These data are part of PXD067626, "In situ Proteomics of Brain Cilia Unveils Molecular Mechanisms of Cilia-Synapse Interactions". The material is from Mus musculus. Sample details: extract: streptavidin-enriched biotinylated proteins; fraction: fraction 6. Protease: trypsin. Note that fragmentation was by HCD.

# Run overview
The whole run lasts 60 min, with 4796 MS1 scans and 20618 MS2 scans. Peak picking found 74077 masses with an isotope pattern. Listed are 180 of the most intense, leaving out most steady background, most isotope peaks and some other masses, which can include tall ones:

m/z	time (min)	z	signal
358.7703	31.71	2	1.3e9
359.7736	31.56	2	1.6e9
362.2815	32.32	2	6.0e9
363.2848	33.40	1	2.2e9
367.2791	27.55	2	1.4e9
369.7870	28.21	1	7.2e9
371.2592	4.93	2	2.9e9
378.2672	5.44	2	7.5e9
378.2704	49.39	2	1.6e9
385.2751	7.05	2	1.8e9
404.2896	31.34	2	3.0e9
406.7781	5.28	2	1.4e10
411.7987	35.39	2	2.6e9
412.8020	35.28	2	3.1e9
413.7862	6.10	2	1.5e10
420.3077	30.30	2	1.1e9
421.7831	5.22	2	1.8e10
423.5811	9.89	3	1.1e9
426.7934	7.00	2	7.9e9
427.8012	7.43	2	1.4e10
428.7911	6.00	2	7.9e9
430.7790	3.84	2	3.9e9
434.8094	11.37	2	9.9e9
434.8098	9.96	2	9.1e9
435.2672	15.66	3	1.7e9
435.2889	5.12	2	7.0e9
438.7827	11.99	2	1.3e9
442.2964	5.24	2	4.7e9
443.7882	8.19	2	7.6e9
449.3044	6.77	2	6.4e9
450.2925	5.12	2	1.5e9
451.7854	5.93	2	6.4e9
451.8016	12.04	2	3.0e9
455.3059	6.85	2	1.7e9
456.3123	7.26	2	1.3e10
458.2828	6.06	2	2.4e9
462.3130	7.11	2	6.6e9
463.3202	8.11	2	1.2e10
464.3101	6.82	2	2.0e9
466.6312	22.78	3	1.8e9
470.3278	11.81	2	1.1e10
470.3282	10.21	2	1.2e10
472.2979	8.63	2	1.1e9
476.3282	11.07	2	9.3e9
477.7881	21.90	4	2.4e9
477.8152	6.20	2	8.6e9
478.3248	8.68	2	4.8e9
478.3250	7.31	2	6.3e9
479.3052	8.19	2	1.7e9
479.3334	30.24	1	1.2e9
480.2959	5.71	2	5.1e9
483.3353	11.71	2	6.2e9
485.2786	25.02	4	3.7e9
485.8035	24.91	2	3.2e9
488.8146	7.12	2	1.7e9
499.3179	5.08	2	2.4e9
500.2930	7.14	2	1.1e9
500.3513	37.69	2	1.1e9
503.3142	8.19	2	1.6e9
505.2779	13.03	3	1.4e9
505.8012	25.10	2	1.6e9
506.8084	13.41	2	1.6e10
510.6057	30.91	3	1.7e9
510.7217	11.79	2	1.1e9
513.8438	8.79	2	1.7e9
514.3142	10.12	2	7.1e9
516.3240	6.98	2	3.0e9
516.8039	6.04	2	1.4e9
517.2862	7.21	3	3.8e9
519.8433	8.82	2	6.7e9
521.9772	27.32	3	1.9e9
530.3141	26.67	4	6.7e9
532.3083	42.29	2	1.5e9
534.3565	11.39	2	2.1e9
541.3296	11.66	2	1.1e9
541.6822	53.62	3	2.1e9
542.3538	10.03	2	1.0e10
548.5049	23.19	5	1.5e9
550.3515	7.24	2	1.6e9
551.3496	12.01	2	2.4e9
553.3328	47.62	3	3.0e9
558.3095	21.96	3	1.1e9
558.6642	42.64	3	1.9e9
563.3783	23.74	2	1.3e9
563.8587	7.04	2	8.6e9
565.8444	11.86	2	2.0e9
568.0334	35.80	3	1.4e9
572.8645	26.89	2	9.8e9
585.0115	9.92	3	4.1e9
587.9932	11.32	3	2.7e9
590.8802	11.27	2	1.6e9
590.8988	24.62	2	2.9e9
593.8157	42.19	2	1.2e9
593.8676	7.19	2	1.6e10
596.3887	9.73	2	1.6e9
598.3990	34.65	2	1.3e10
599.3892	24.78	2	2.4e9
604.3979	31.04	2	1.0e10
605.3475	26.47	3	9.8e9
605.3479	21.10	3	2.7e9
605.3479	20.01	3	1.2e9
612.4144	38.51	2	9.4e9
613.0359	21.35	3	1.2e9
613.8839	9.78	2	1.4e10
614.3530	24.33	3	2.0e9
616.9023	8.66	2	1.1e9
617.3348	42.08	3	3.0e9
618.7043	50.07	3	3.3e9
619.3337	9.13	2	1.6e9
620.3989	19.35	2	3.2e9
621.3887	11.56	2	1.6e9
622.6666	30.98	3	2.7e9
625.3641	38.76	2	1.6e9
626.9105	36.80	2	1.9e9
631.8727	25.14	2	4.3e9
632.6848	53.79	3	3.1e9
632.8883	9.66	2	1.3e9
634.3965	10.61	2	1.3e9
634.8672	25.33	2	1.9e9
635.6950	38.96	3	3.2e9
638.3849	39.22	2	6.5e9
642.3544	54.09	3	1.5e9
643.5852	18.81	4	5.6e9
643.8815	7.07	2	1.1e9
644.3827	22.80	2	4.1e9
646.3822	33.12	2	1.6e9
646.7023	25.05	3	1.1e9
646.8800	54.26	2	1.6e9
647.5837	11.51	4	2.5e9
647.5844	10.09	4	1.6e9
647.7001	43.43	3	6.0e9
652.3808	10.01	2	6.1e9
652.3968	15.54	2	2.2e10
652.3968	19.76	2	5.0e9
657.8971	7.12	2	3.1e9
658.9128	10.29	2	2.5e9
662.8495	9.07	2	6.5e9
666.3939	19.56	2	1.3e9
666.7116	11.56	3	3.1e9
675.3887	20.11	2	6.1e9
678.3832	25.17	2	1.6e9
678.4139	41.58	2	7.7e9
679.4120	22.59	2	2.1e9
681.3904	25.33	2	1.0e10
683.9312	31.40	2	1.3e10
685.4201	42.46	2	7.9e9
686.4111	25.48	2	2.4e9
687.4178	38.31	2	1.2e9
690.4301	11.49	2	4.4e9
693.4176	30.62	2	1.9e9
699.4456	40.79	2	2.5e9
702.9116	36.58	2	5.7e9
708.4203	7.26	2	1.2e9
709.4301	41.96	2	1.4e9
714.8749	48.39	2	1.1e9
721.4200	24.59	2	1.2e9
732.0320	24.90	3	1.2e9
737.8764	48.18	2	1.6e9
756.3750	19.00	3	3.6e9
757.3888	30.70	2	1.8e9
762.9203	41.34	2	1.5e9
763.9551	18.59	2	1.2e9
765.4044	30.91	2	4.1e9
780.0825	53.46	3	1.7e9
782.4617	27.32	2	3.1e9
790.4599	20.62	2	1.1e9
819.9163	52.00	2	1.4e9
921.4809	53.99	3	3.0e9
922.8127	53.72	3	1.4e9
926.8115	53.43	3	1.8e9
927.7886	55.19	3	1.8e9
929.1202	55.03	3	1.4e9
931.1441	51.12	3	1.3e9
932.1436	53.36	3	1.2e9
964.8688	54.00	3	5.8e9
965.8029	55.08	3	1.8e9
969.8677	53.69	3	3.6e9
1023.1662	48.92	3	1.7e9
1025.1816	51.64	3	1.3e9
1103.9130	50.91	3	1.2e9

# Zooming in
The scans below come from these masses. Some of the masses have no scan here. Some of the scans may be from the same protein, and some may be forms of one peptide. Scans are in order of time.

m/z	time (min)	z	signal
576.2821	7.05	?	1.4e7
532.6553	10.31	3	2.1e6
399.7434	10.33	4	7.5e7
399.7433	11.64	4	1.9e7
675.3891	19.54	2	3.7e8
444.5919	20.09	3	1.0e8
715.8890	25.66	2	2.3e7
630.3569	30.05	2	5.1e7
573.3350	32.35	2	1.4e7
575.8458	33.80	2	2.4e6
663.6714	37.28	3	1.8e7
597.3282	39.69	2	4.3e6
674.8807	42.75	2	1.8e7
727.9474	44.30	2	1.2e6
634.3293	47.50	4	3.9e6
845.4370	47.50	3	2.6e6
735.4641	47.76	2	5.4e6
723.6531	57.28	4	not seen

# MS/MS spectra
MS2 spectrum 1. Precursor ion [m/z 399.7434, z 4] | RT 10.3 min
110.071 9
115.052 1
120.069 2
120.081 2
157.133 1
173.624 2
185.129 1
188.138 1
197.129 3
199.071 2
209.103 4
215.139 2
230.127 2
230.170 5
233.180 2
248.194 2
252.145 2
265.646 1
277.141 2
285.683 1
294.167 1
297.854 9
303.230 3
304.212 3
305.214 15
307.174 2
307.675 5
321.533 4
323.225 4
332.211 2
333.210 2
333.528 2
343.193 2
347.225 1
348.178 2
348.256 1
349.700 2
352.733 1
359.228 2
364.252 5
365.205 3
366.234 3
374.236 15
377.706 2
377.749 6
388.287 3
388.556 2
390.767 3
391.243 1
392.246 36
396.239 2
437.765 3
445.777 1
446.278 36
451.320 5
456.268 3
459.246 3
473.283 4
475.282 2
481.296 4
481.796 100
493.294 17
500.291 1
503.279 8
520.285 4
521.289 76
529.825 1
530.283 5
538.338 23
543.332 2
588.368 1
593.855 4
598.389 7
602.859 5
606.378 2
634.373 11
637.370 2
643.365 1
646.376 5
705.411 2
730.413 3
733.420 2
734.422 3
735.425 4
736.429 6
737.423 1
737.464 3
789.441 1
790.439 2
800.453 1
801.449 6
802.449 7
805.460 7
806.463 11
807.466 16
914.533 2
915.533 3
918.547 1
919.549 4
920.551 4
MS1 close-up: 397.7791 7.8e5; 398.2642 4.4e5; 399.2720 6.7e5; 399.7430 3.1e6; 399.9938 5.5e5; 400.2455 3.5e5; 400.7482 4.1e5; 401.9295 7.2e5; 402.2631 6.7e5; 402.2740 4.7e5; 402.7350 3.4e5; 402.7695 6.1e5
Suggested sequence: (tmtpro)-SEIAHRFK(tmtpro)
Est. probability: 0.99
Peaks accounted for: 451.320 is y1; 598.389 is y2; 377.749 is y3++; 446.278 is y4++; 297.854 is y4+++; 481.796 is y5++; 321.533 is y5+++; 538.338 is y6++; 359.228 is y6+++; 602.859 is y7++; 392.246 is b1; 521.289 is b2; 634.373 is b3; 705.411 is b4; 333.528 is b6+++; 737.464 is y3-NH3; 437.765 is y4-NH3++; 473.283 is y5-NH3++; 529.825 is y6-NH3++; 593.855 is y7-H2O++; 503.279 is b2-H2O; 364.252 is a1; 493.294 is a2; 606.378 is a3; 157.133 is internal IA-CO; 185.129 is internal IA; 209.103 is internal AH; 294.167 is internal HR; 365.205 is internal AHR; 110.071 is H immonium; 120.081 is F immonium; 305.214 is intact tag

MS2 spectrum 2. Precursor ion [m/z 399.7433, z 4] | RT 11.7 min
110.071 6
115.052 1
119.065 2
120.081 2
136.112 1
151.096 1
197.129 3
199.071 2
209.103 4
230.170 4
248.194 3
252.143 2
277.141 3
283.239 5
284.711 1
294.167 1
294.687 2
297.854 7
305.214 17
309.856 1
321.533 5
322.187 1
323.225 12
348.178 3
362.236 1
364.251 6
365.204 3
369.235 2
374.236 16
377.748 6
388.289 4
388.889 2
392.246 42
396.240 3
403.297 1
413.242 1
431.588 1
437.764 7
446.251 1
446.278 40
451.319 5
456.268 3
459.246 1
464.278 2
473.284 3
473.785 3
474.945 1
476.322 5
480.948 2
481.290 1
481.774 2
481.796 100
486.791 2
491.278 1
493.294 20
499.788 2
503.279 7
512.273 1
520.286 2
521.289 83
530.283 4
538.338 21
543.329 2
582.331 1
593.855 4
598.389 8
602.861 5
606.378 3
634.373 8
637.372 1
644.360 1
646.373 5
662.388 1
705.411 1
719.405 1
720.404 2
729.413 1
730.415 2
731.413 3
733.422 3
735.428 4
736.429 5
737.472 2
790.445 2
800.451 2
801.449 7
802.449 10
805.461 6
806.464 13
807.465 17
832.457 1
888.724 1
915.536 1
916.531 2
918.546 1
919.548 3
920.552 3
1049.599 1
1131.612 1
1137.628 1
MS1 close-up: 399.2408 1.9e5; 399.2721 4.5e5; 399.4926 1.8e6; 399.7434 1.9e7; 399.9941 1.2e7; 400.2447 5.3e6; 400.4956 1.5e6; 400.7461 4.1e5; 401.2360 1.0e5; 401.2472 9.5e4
Same precursor as scan 1. Shared peaks include scan 1's y2, y3++, y4++, y4+++, y5++, y5+++, y6++ and y7++.
Suggested sequence: (tmtpro)-SEIAHRFK(tmtpro)
Est. probability: 0.99
Peaks accounted for: 451.319 is y1; 598.389 is y2; 377.748 is y3++; 446.278 is y4++; 297.854 is y4+++; 481.796 is y5++; 321.533 is y5+++; 538.338 is y6++; 602.861 is y7++; 392.246 is b1; 521.289 is b2; 634.373 is b3; 705.411 is b4; 499.788 is b6++; 369.235 is y3-NH3++; 437.764 is y4-NH3++; 473.284 is y5-NH3++; 593.855 is y7-H2O++; 503.279 is b2-H2O; 491.278 is b6-NH3++; 364.251 is a1; 493.294 is a2; 606.378 is a3; 209.103 is internal AH; 294.167 is internal HR; 322.187 is internal IAH; 365.204 is internal AHR; 512.273 is internal AHRF; 110.071 is H immonium; 120.081 is F immonium; 305.214 is intact tag; 473.785 is y5-NH3++ iso1

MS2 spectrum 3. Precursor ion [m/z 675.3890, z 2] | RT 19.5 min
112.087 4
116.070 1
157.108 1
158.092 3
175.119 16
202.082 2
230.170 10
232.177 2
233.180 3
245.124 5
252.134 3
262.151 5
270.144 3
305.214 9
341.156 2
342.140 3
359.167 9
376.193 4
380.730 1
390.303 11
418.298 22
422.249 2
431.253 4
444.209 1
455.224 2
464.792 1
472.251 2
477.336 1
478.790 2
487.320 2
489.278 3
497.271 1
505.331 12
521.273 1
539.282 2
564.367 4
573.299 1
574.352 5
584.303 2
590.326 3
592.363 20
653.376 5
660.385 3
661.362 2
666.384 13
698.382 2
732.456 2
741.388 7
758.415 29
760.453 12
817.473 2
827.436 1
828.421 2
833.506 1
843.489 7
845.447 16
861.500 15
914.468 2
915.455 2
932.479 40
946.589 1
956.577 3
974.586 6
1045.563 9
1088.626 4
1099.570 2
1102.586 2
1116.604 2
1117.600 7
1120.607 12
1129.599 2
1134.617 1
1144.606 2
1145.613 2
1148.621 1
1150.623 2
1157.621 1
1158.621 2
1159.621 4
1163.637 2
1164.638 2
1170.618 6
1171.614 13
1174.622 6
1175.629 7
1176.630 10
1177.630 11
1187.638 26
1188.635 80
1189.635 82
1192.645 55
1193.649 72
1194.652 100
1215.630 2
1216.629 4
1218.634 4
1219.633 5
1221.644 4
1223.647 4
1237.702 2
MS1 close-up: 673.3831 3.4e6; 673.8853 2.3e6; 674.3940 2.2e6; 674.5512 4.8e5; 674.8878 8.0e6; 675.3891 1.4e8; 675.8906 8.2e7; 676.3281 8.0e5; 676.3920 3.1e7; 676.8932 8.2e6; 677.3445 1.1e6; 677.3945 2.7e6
Suggested sequence: (tmtpro)-LSSPATLNSR
Est. probability: 0.99
Peaks accounted for: 175.119 is y1; 262.151 is y2; 376.193 is y3; 489.278 is y4; 590.326 is y5; 661.362 is y6; 758.415 is y7; 845.447 is y8; 932.479 is y9; 418.298 is b1; 505.331 is b2; 592.363 is b3; 760.453 is b5; 861.500 is b6; 974.586 is b7; 1088.626 is b8; 157.108 is y1-H2O; 158.092 is y1-NH3; 245.124 is y2-NH3; 359.167 is y3-NH3; 472.251 is y4-NH3; 573.299 is y5-NH3; 741.388 is y7-NH3; 827.436 is y8-H2O; 828.421 is y8-NH3; 914.468 is y9-H2O; 915.455 is y9-NH3; 487.320 is b2-H2O; 574.352 is b3-H2O; 843.489 is b6-H2O; 956.577 is b7-H2O; 390.303 is a1; 477.336 is a2; 564.367 is a3; 732.456 is a5; 833.506 is a6; 946.589 is a7; 666.384 is precursor-H2O++; 252.134 is internal PAT-H2O; 270.144 is internal PAT; 497.271 is internal PATLN; 584.303 is internal PATLNS; 112.087 is R-NH3 immonium; 305.214 is intact tag

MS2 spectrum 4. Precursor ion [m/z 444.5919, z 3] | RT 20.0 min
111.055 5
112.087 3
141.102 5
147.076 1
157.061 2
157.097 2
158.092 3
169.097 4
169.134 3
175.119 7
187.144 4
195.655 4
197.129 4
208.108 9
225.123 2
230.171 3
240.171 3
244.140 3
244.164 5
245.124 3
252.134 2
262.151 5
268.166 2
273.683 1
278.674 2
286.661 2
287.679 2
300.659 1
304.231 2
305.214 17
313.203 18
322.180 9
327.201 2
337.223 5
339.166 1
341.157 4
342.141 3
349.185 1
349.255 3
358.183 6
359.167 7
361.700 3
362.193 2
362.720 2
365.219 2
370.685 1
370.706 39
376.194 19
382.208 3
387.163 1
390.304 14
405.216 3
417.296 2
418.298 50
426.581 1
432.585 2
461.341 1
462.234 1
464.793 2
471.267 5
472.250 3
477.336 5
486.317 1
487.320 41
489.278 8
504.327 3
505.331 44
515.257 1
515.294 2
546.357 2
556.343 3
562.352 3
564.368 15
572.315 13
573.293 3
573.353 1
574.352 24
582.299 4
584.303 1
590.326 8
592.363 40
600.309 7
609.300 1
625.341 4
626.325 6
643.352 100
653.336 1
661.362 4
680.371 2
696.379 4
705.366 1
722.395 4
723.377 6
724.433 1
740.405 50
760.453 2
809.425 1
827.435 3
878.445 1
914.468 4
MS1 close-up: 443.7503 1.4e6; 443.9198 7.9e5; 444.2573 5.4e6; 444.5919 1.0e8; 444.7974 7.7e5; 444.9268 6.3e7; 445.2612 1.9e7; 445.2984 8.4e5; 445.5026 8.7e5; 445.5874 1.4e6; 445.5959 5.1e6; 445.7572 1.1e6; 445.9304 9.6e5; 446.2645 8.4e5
Suggested sequence: none found

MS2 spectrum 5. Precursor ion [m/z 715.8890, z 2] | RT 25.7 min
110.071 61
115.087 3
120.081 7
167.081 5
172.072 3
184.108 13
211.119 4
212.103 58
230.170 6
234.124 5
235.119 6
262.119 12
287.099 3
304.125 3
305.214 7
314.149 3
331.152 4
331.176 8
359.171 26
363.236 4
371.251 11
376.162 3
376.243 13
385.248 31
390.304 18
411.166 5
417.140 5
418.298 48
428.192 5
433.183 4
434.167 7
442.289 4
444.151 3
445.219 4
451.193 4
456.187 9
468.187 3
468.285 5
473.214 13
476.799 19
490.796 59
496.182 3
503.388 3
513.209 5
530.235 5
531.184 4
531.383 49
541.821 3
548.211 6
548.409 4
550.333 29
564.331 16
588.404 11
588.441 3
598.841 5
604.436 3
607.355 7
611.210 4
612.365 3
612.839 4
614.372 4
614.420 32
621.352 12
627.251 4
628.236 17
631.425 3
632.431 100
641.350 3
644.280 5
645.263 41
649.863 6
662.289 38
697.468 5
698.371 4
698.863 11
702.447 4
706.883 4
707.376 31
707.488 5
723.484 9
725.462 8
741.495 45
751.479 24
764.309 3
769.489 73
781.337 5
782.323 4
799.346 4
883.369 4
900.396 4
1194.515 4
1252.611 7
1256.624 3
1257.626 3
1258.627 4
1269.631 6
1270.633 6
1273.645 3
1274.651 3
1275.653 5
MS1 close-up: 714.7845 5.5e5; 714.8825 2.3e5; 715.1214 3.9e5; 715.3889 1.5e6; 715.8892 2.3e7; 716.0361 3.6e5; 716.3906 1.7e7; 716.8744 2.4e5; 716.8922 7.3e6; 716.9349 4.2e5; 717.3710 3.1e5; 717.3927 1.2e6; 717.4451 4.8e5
Suggested sequence: (tmtpro)-IITHPNFNGN
Est. probability: 0.99
Peaks accounted for: 304.125 is y3; 451.193 is y4; 662.289 is y6; 799.346 is y7; 900.396 is y8; 418.298 is b1; 531.383 is b2; 632.431 is b3; 769.489 is b4; 490.796 is b6++; 564.331 is b7++; 621.352 is b8++; 649.863 is b9++; 172.072 is y2-H2O; 287.099 is y3-NH3; 433.183 is y4-H2O; 434.167 is y4-NH3; 548.211 is y5-NH3; 645.263 is y6-NH3; 782.323 is y7-NH3; 883.369 is y8-NH3; 614.420 is b3-H2O; 751.479 is b4-H2O; 612.839 is b8-NH3++; 641.350 is b9-NH3++; 390.304 is a1; 503.388 is a2; 604.436 is a3; 741.495 is a4; 706.883 is precursor-H2O++; 707.376 is precursor-NH3++; 184.108 is internal PN-CO; 212.103 is internal PN; 234.124 is internal NF-CO; 235.119 is internal HP; 262.119 is internal NF; 359.171 is internal PNF; 376.162 is internal NFN; 473.214 is internal PNFN; 530.235 is internal PNFNG; 110.071 is H immonium; 120.081 is F immonium; 305.214 is intact tag

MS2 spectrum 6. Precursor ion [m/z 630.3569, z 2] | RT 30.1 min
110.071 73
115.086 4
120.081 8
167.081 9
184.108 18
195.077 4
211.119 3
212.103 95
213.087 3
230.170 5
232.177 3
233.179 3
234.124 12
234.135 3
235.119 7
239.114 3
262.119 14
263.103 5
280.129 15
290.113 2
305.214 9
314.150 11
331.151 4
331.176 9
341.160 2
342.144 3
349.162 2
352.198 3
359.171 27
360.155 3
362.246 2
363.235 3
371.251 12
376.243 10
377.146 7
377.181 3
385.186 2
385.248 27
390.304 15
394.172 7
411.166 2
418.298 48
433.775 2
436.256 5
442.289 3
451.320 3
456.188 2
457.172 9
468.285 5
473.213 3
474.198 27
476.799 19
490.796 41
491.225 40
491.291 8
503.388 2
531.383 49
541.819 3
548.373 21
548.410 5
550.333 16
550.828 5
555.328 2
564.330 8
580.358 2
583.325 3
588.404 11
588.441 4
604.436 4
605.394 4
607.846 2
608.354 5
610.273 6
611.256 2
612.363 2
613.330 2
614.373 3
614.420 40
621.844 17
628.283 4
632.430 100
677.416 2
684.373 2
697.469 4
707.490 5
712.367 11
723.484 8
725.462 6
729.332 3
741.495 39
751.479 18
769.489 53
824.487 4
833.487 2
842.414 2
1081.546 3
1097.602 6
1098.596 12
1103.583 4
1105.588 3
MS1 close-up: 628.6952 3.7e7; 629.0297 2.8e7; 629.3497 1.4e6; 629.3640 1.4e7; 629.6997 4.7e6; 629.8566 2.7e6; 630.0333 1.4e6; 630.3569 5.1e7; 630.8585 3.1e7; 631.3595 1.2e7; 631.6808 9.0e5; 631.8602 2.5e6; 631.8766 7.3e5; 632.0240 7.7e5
Relative to scan 5, the neutral mass is about 171.06 Da lighter. Shared peaks include that scan's b1, b2, b3, b4, b6++ and b7++. Moved by the same mass: that scan's y4 to 280.129 (y2 here), y6 to 491.225 (y4 here), y7 to 628.283 (y5 here), y8 to 729.332 (y6 here).
Suggested sequence: (tmtpro)-IITHPNFN
Est. probability: 0.99
Peaks accounted for: 280.129 is y2; 394.172 is y3; 491.225 is y4; 628.283 is y5; 729.332 is y6; 842.414 is y7; 418.298 is b1; 531.383 is b2; 632.430 is b3; 769.489 is b4; 385.248 is b4++; 433.775 is b5++; 490.796 is b6++; 564.330 is b7++; 262.119 is y2-H2O; 263.103 is y2-NH3; 377.146 is y3-NH3; 473.213 is y4-H2O; 474.198 is y4-NH3; 611.256 is y5-NH3; 614.420 is b3-H2O; 751.479 is b4-H2O; 376.243 is b4-H2O++; 555.328 is b7-H2O++; 390.304 is a1; 503.388 is a2; 604.436 is a3; 741.495 is a4; 621.844 is precursor-NH3++; 184.108 is internal PN-CO; 211.119 is internal TH-CO; 212.103 is internal PN; 235.119 is internal HP; 239.114 is internal TH; 349.162 is internal HPN; 352.198 is internal ITH; 359.171 is internal PNF; 110.071 is H immonium; 120.081 is F immonium; 305.214 is intact tag

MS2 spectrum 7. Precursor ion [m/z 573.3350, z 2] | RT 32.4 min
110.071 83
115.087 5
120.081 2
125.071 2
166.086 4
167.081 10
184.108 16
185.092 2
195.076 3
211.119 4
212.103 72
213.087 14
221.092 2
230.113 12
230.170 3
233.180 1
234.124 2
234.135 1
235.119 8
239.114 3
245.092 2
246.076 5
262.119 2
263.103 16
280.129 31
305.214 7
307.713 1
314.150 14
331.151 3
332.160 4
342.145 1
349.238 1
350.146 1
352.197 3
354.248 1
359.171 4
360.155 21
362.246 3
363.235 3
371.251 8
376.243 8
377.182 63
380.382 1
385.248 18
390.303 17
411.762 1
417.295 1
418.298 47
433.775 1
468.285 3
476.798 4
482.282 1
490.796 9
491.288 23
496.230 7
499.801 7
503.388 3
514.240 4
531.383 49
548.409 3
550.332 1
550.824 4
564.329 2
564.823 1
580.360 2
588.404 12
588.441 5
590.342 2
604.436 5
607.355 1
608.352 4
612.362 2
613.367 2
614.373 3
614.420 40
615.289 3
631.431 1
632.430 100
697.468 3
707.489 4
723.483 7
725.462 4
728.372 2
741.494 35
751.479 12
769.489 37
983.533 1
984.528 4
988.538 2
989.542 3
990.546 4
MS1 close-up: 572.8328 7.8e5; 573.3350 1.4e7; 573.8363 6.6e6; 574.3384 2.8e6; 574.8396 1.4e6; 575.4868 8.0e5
Relative to scan 6, this peptide measures about 114.04 Da lighter. Shared peaks include that scan's b1, b2, b3, b4, b4++, b5++ and b6++. Moved by the same mass: that scan's y2 to 166.086 (y1 here), y3 to 280.129 (y2 here), y4 to 377.182 (y3 here), y5 to 514.240 (y4 here), y6 to 615.289 (y5 here).
Suggested sequence: (tmtpro)-IITHPNF
Est. probability: 0.99
Peaks accounted for: 166.086 is y1; 280.129 is y2; 377.182 is y3; 514.240 is y4; 615.289 is y5; 728.372 is y6; 418.298 is b1; 531.383 is b2; 632.430 is b3; 769.489 is b4; 385.248 is b4++; 433.775 is b5++; 490.796 is b6++; 262.119 is y2-H2O; 263.103 is y2-NH3; 359.171 is y3-H2O; 360.155 is y3-NH3; 496.230 is y4-H2O; 614.420 is b3-H2O; 751.479 is b4-H2O; 376.243 is b4-H2O++; 482.282 is b6-NH3++; 390.303 is a1; 503.388 is a2; 604.436 is a3; 741.494 is a4; 564.329 is precursor-H2O++; 564.823 is precursor-NH3++; 184.108 is internal PN-CO; 211.119 is internal TH-CO; 212.103 is internal PN; 235.119 is internal HP; 239.114 is internal TH; 352.197 is internal ITH; 110.071 is H immonium; 120.081 is F immonium; 305.214 is intact tag

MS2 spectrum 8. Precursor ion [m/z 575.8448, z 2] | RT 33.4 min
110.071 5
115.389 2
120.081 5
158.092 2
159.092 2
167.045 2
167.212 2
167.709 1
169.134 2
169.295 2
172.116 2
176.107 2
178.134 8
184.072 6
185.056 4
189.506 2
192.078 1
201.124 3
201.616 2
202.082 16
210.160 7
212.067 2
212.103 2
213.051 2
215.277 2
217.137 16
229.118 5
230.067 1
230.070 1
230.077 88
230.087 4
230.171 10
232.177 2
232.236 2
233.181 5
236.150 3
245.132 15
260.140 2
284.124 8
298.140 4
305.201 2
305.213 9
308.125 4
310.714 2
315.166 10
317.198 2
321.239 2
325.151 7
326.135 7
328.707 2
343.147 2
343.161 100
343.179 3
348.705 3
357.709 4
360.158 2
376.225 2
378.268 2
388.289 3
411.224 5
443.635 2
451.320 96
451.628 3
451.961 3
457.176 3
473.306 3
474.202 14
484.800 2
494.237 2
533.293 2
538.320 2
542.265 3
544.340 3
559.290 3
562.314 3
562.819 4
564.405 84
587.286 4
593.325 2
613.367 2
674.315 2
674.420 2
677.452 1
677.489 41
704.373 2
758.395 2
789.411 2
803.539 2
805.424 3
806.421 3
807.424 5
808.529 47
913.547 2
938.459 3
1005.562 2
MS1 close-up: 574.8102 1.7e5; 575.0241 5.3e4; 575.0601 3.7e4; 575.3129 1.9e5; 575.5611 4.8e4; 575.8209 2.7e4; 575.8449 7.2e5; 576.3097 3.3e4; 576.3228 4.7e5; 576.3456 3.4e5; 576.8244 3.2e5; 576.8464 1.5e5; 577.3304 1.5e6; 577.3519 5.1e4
Suggested sequence: NDIMLIK(tmtpro)
Est. probability: 0.95
Peaks accounted for: 451.320 is y1; 564.405 is y2; 677.489 is y3; 808.529 is y4; 230.077 is b2; 343.161 is b3; 474.202 is b4; 587.286 is b5; 212.067 is b2-H2O; 213.051 is b2-NH3; 325.151 is b3-H2O; 326.135 is b3-NH3; 457.176 is b4-NH3; 202.082 is a2; 315.166 is a3; 559.290 is a5; 201.124 is internal DI-CO; 217.137 is internal IM-CO; 229.118 is internal DI; 245.132 is internal IM; 360.158 is internal DIM; 305.213 is intact tag

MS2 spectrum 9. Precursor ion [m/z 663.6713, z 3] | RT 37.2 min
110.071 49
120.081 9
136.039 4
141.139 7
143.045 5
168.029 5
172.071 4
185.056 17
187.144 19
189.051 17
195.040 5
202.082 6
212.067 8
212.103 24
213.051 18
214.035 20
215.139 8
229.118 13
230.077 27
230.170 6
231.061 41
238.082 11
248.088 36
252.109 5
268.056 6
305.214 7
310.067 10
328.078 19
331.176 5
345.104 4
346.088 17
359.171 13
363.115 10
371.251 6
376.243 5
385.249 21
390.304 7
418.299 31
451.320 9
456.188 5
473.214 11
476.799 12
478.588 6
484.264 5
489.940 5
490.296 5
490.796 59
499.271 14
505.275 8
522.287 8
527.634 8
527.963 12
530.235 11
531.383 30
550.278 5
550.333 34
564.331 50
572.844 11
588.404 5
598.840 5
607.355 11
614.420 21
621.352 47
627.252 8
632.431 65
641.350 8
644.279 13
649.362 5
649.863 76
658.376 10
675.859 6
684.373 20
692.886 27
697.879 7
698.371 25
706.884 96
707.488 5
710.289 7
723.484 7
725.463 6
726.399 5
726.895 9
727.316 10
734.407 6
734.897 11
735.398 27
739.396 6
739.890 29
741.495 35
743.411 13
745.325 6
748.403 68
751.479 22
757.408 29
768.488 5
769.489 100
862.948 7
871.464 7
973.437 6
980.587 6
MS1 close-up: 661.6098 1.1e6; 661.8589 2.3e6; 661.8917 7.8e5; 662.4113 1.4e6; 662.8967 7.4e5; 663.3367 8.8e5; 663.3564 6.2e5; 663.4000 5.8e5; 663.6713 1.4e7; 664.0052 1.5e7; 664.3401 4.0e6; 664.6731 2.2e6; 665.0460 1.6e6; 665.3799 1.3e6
Against scan 5, this peptide measures about 558.23 Da heavier. Recurring here: that scan's b1, b2, b3, b4, b6++, b7++, b8++ and b9++.
Suggested sequence: (tmtpro)-IITHPNFNGNTLDND
Est. probability: 0.99
Peaks accounted for: 248.088 is y2; 363.115 is y3; 418.299 is b1; 531.383 is b2; 632.431 is b3; 769.489 is b4; 385.249 is b4++; 980.587 is b6; 490.796 is b6++; 564.331 is b7++; 621.352 is b8++; 649.863 is b9++; 706.884 is b10++; 757.408 is b11++; 871.464 is b13++; 230.077 is y2-H2O; 231.061 is y2-NH3; 345.104 is y3-H2O; 346.088 is y3-NH3; 614.420 is b3-H2O; 751.479 is b4-H2O; 376.243 is b4-H2O++; 641.350 is b9-NH3++; 697.879 is b10-H2O++; 698.371 is b10-NH3++; 748.403 is b11-H2O++; 862.948 is b13-NH3++; 390.304 is a1; 741.495 is a4; 172.071 is internal NG; 187.144 is internal IT-CO; 212.103 is internal PN; 215.139 is internal IT; 229.118 is internal LD; 359.171 is internal PNF; 473.214 is internal PNFN; 530.235 is internal PNFNG; 644.279 is internal PNFNGN; 110.071 is H immonium; 120.081 is F immonium; 305.214 is intact tag

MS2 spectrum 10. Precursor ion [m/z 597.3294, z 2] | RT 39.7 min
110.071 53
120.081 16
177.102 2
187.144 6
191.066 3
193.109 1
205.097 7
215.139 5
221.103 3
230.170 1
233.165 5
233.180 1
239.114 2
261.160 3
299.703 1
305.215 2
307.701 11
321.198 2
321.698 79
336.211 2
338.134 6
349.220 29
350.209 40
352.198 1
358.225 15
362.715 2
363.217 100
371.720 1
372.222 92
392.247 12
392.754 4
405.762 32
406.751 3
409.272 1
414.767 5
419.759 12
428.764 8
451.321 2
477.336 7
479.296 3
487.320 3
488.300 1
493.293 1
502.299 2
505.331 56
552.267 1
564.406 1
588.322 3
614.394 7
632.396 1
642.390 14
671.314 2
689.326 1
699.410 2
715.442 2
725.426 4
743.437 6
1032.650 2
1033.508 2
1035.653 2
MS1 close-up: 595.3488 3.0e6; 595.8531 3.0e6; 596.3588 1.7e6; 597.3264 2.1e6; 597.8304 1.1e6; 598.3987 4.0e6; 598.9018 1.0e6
Suggested sequence: (tmtpro)-SLHTLFGD
Est. probability: 0.98
Peaks accounted for: 191.066 is y2; 338.134 is y3; 552.267 is y5; 689.326 is y6; 392.247 is b1; 505.331 is b2; 642.390 is b3; 743.437 is b4; 372.222 is b4++; 428.764 is b5++; 502.299 is b6++; 671.314 is y6-H2O; 487.320 is b2-H2O; 725.426 is b4-H2O; 363.217 is b4-H2O++; 419.759 is b5-H2O++; 493.293 is b6-H2O++; 477.336 is a2; 614.394 is a3; 715.442 is a4; 588.322 is precursor-H2O++; 177.102 is internal FG-CO; 187.144 is internal TL-CO; 205.097 is internal FG; 215.139 is internal TL; 221.103 is internal HT-H2O; 233.165 is internal LF-CO; 239.114 is internal HT; 261.160 is internal LF; 352.198 is internal LHT; 110.071 is H immonium; 120.081 is F immonium; 305.215 is intact tag

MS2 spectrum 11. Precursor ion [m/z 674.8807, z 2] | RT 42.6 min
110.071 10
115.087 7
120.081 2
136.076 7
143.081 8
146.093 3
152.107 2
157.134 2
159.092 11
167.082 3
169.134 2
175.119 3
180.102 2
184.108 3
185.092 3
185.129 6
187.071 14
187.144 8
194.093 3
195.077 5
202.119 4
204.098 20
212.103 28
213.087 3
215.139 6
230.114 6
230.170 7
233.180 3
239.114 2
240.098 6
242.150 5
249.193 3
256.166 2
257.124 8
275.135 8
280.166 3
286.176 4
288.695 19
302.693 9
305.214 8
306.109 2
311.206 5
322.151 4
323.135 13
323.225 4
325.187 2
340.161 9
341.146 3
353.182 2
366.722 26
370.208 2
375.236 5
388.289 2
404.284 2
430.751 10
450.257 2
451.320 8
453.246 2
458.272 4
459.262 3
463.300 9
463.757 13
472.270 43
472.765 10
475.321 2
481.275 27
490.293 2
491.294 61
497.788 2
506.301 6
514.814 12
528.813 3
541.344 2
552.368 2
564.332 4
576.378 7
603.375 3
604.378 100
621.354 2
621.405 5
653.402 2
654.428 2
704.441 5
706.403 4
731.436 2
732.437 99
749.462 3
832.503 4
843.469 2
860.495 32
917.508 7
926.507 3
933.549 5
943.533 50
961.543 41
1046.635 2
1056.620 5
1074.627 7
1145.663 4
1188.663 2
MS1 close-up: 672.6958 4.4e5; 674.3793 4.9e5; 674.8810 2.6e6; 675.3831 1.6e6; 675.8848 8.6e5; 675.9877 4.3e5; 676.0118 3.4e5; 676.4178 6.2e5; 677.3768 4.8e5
Suggested sequence: (tmtpro)-WIQQTIAAN
Est. probability: 0.99
Peaks accounted for: 204.098 is y2; 275.135 is y3; 491.294 is b1; 604.378 is b2; 732.437 is b3; 860.495 is b4; 961.543 is b5; 1074.627 is b6; 1145.663 is b7; 187.071 is y2-NH3; 257.124 is y3-H2O; 370.208 is y4-H2O; 843.469 is b4-NH3; 943.533 is b5-H2O; 1056.620 is b6-H2O; 463.300 is a1; 576.378 is a2; 704.441 is a3; 832.503 is a4; 933.549 is a5; 1046.635 is a6; 115.087 is internal AA-CO; 143.081 is internal AA; 157.134 is internal IA-CO; 185.129 is internal IA; 187.144 is internal TI-CO; 202.119 is internal QT-CO; 212.103 is internal QT-H2O; 215.139 is internal TI; 230.114 is internal QT; 242.150 is internal IQ; 256.166 is internal IAA; 286.176 is internal TIA; 159.092 is W immonium; 305.214 is intact tag

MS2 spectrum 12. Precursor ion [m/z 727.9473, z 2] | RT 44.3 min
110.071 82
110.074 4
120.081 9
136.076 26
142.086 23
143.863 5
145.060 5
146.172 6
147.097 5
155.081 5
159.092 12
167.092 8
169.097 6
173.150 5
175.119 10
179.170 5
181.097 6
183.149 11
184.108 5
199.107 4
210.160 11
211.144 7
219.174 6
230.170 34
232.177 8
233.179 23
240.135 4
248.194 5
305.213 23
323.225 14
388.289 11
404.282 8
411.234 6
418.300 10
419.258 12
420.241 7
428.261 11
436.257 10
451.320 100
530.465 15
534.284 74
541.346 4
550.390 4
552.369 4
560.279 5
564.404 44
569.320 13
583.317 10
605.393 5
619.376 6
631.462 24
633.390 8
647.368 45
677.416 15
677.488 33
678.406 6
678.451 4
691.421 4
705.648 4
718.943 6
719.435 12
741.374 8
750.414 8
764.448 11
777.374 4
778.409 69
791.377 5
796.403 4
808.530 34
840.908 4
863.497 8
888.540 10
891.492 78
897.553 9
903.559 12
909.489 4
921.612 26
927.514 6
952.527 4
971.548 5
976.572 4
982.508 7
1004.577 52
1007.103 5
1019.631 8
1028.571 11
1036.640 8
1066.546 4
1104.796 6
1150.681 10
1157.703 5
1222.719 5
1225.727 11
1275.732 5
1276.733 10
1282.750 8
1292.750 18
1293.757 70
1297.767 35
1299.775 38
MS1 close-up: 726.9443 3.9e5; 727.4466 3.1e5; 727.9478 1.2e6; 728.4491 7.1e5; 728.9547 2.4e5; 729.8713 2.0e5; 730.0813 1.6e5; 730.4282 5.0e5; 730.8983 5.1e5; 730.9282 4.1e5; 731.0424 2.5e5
Relative to scan 8, this peptide measures about 304.21 Da heavier. The peaks in common include that scan's y1, y2, y3 and y4. Moved by the same mass: scan 8's b2 to 534.284, b3 to 647.368, b4 to 778.409, b5 to 891.492.
Suggested sequence: (tmtpro)-NDIMLIK(tmtpro)
Est. probability: 0.95
Peaks accounted for: 451.320 is y1; 564.404 is y2; 677.488 is y3; 808.530 is y4; 921.612 is y5; 1036.640 is y6; 419.258 is b1; 534.284 is b2; 647.368 is b3; 778.409 is b4; 891.492 is b5; 1004.577 is b6; 619.376 is a3; 750.414 is a4; 863.497 is a5; 718.943 is precursor-H2O++; 719.435 is precursor-NH3++; 305.213 is intact tag

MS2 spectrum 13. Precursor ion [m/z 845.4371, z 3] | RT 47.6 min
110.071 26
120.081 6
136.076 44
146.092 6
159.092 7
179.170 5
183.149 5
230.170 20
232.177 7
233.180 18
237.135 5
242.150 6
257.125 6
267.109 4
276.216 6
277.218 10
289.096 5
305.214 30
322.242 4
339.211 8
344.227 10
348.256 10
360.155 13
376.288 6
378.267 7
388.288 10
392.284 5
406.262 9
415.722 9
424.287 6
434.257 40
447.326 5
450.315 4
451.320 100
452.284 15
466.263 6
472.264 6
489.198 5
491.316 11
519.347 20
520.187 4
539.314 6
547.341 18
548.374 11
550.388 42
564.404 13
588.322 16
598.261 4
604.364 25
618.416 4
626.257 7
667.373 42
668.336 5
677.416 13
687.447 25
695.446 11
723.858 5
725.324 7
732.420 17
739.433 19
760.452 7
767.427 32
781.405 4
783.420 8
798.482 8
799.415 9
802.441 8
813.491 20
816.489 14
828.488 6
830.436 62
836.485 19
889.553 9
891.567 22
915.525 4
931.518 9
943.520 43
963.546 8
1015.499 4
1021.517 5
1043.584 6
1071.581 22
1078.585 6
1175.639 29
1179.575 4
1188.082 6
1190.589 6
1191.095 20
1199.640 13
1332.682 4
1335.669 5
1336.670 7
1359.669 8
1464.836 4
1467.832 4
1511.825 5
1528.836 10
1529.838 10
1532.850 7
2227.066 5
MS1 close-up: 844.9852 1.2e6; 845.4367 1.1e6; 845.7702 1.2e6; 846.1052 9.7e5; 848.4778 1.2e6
Suggested sequence: (tmtpro)-FSQYLQQC(cam)PFDEHVK(tmtpro)
Est. probability: 0.99
Peaks accounted for: 451.320 is y1; 550.388 is y2; 687.447 is y3; 344.227 is y3++; 816.489 is y4; 931.518 is y5; 466.263 is y5++; 1078.585 is y6; 1175.639 is y7; 588.322 is y7++; 1335.669 is y8; 668.336 is y8++; 452.284 is b1; 539.314 is b2; 667.373 is b3; 830.436 is b4; 943.520 is b5; 1071.581 is b6; 1199.640 is b7; 1359.669 is b8; 798.482 is y4-H2O; 723.858 is y9-NH3++; 424.287 is a1; 802.441 is a4; 915.525 is a5; 1043.584 is a6; 237.135 is internal HV; 242.150 is internal LQ; 257.125 is internal QQ; 267.109 is internal EH; 289.096 is internal QC(cam); 360.155 is internal PFD; 489.198 is internal PFDE; 520.187 is internal C(cam)PFD; 626.257 is internal PFDEH; 725.324 is internal PFDEHV; 110.071 is H immonium; 120.081 is F immonium; 136.076 is Y immonium; 305.214 is intact tag; 1336.670 is y8 iso1

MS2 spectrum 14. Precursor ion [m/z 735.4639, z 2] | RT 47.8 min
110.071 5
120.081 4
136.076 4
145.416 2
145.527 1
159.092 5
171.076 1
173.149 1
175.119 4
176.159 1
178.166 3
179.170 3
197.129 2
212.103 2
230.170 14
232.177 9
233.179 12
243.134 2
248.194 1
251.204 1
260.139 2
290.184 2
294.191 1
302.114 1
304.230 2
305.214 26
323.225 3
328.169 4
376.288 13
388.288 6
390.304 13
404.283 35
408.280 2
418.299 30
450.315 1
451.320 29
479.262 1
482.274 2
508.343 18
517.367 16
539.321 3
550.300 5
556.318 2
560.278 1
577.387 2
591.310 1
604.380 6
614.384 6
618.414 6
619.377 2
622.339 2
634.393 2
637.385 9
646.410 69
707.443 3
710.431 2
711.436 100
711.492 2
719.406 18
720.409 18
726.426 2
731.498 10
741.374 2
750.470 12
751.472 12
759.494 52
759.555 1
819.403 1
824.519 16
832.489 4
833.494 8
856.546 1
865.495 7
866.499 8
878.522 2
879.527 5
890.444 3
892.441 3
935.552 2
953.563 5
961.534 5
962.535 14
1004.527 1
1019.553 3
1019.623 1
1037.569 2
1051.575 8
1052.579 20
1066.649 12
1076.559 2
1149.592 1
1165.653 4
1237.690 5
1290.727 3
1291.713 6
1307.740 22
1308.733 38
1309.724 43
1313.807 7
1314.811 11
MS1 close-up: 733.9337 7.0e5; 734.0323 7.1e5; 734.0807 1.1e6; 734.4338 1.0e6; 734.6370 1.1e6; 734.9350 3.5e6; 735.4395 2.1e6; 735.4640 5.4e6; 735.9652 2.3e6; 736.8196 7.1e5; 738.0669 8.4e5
Suggested sequence: (tmtpro)-IVEIPYK(tmtpro)
Est. probability: 0.99
Peaks accounted for: 451.320 is y1; 614.384 is y2; 711.436 is y3; 824.519 is y4; 953.563 is y5; 418.299 is b1; 517.367 is b2; 646.410 is b3; 759.494 is b4; 856.546 is b5; 935.552 is y5-H2O; 390.304 is a1; 618.414 is a3; 731.498 is a4; 136.076 is Y immonium; 305.214 is intact tag

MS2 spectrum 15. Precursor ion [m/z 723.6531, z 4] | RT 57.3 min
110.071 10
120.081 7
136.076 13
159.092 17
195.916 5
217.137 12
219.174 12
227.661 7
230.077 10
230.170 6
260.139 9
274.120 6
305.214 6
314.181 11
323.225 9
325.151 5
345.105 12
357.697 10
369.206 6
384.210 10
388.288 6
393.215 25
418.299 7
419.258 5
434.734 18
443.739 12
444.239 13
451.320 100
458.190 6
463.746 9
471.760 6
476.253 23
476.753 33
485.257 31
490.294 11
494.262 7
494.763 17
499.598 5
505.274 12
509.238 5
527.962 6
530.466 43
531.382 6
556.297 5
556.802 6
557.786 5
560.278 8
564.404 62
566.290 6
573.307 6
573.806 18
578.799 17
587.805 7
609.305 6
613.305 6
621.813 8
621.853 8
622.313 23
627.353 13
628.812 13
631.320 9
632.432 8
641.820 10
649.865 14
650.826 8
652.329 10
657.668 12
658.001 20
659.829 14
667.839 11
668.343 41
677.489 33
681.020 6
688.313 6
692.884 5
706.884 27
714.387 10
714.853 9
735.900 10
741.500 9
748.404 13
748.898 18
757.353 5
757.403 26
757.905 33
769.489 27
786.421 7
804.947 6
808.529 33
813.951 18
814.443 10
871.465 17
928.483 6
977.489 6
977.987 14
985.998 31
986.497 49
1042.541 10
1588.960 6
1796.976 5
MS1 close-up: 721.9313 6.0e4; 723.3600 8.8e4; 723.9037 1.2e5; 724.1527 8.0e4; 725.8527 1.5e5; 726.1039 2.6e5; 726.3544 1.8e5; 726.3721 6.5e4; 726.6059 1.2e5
Compared with scan 9, the neutral mass is about 902.59 Da heavier. The peaks in common include scan 9's b1, b2, b3, b4, b9++, b10++, b11++ and b13++.
Suggested sequence: (tmtpro)-IITHPNFNGNTLDNDIMLIK(tmtpro)
Est. probability: 0.99
Peaks accounted for: 451.320 is y1; 564.404 is y2; 677.489 is y3; 808.529 is y4; 418.299 is b1; 531.382 is b2; 632.432 is b3; 769.489 is b4; 649.865 is b9++; 706.884 is b10++; 757.403 is b11++; 813.951 is b12++; 871.465 is b13++; 928.483 is b14++; 985.998 is b15++; 1042.541 is b16++; 748.404 is b11-H2O++; 748.898 is b11-NH3++; 804.947 is b12-H2O++; 977.489 is b15-NH3++; 741.500 is a4; 345.105 is internal DND; 458.190 is internal LDND; 110.071 is H immonium; 120.081 is F immonium; 305.214 is intact tag; 757.905 is b11++ iso1; 977.987 is b15-NH3++ iso1; 986.497 is b15++ iso1

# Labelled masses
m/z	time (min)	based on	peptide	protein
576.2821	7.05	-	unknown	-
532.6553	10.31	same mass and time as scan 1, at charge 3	(tmtpro)-SEIAHRFK(tmtpro)	ALB of Bos taurus, a contaminant
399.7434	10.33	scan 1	(tmtpro)-SEIAHRFK(tmtpro)	ALB of Bos taurus, a contaminant
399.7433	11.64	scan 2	(tmtpro)-SEIAHRFK(tmtpro)	ALB of Bos taurus, a contaminant
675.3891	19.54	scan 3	(tmtpro)-LSSPATLNSR	Trypsin (P00761) of Sus scrofa, a contaminant
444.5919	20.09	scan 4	unknown	-
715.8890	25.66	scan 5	(tmtpro)-IITHPNFNGN	Trypsin (P00761) of Sus scrofa, a contaminant
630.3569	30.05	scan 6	(tmtpro)-IITHPNFN	Trypsin (P00761) of Sus scrofa, a contaminant
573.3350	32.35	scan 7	(tmtpro)-IITHPNF	Trypsin (P00761) of Sus scrofa, a contaminant
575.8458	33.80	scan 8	NDIMLIK(tmtpro)	Trypsin (P00761) of Sus scrofa (or a close relative), a contaminant
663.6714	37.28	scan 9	(tmtpro)-IITHPNFNGNTLDND	Trypsin (P00761) of Sus scrofa, a contaminant
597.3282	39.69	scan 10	(tmtpro)-SLHTLFGD	ALB of Bos taurus, a contaminant
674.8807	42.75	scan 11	(tmtpro)-WIQQTIAAN	Trypsin (P00761) of Sus scrofa, a contaminant
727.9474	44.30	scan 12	(tmtpro)-NDIMLIK(tmtpro)	Trypsin (P00761) of Sus scrofa (or a close relative), a contaminant
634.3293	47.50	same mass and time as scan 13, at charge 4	(tmtpro)-FSQYLQQC(cam)PFDEHVK(tmtpro)	ALB of Bos taurus, a contaminant
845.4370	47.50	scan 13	(tmtpro)-FSQYLQQC(cam)PFDEHVK(tmtpro)	ALB of Bos taurus, a contaminant
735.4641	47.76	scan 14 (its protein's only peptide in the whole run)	(tmtpro)-IVEIPYK(tmtpro)	Scca2 (rests on one peptide)
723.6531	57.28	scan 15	(tmtpro)-IITHPNFNGNTLDNDIMLIK(tmtpro)	Trypsin (P00761) of Sus scrofa, a contaminant

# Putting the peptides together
- Scans 1, 2, 10 and 13: 3 peptides of Albumin (ALB, P02769, Bos taurus), a common contaminant. These scans cover residues 29-36, 51-65 and 89-96 of its 607 residues.
- Scans 3, 5, 6, 7, 8, 9, 11, 12 and 15: 8 peptides of Trypsin (P00761, Sus scrofa), a common contaminant. These scans cover residues 78-107 and 223-231 of its 231 residues. 1 of the peptides could also come from a close relative.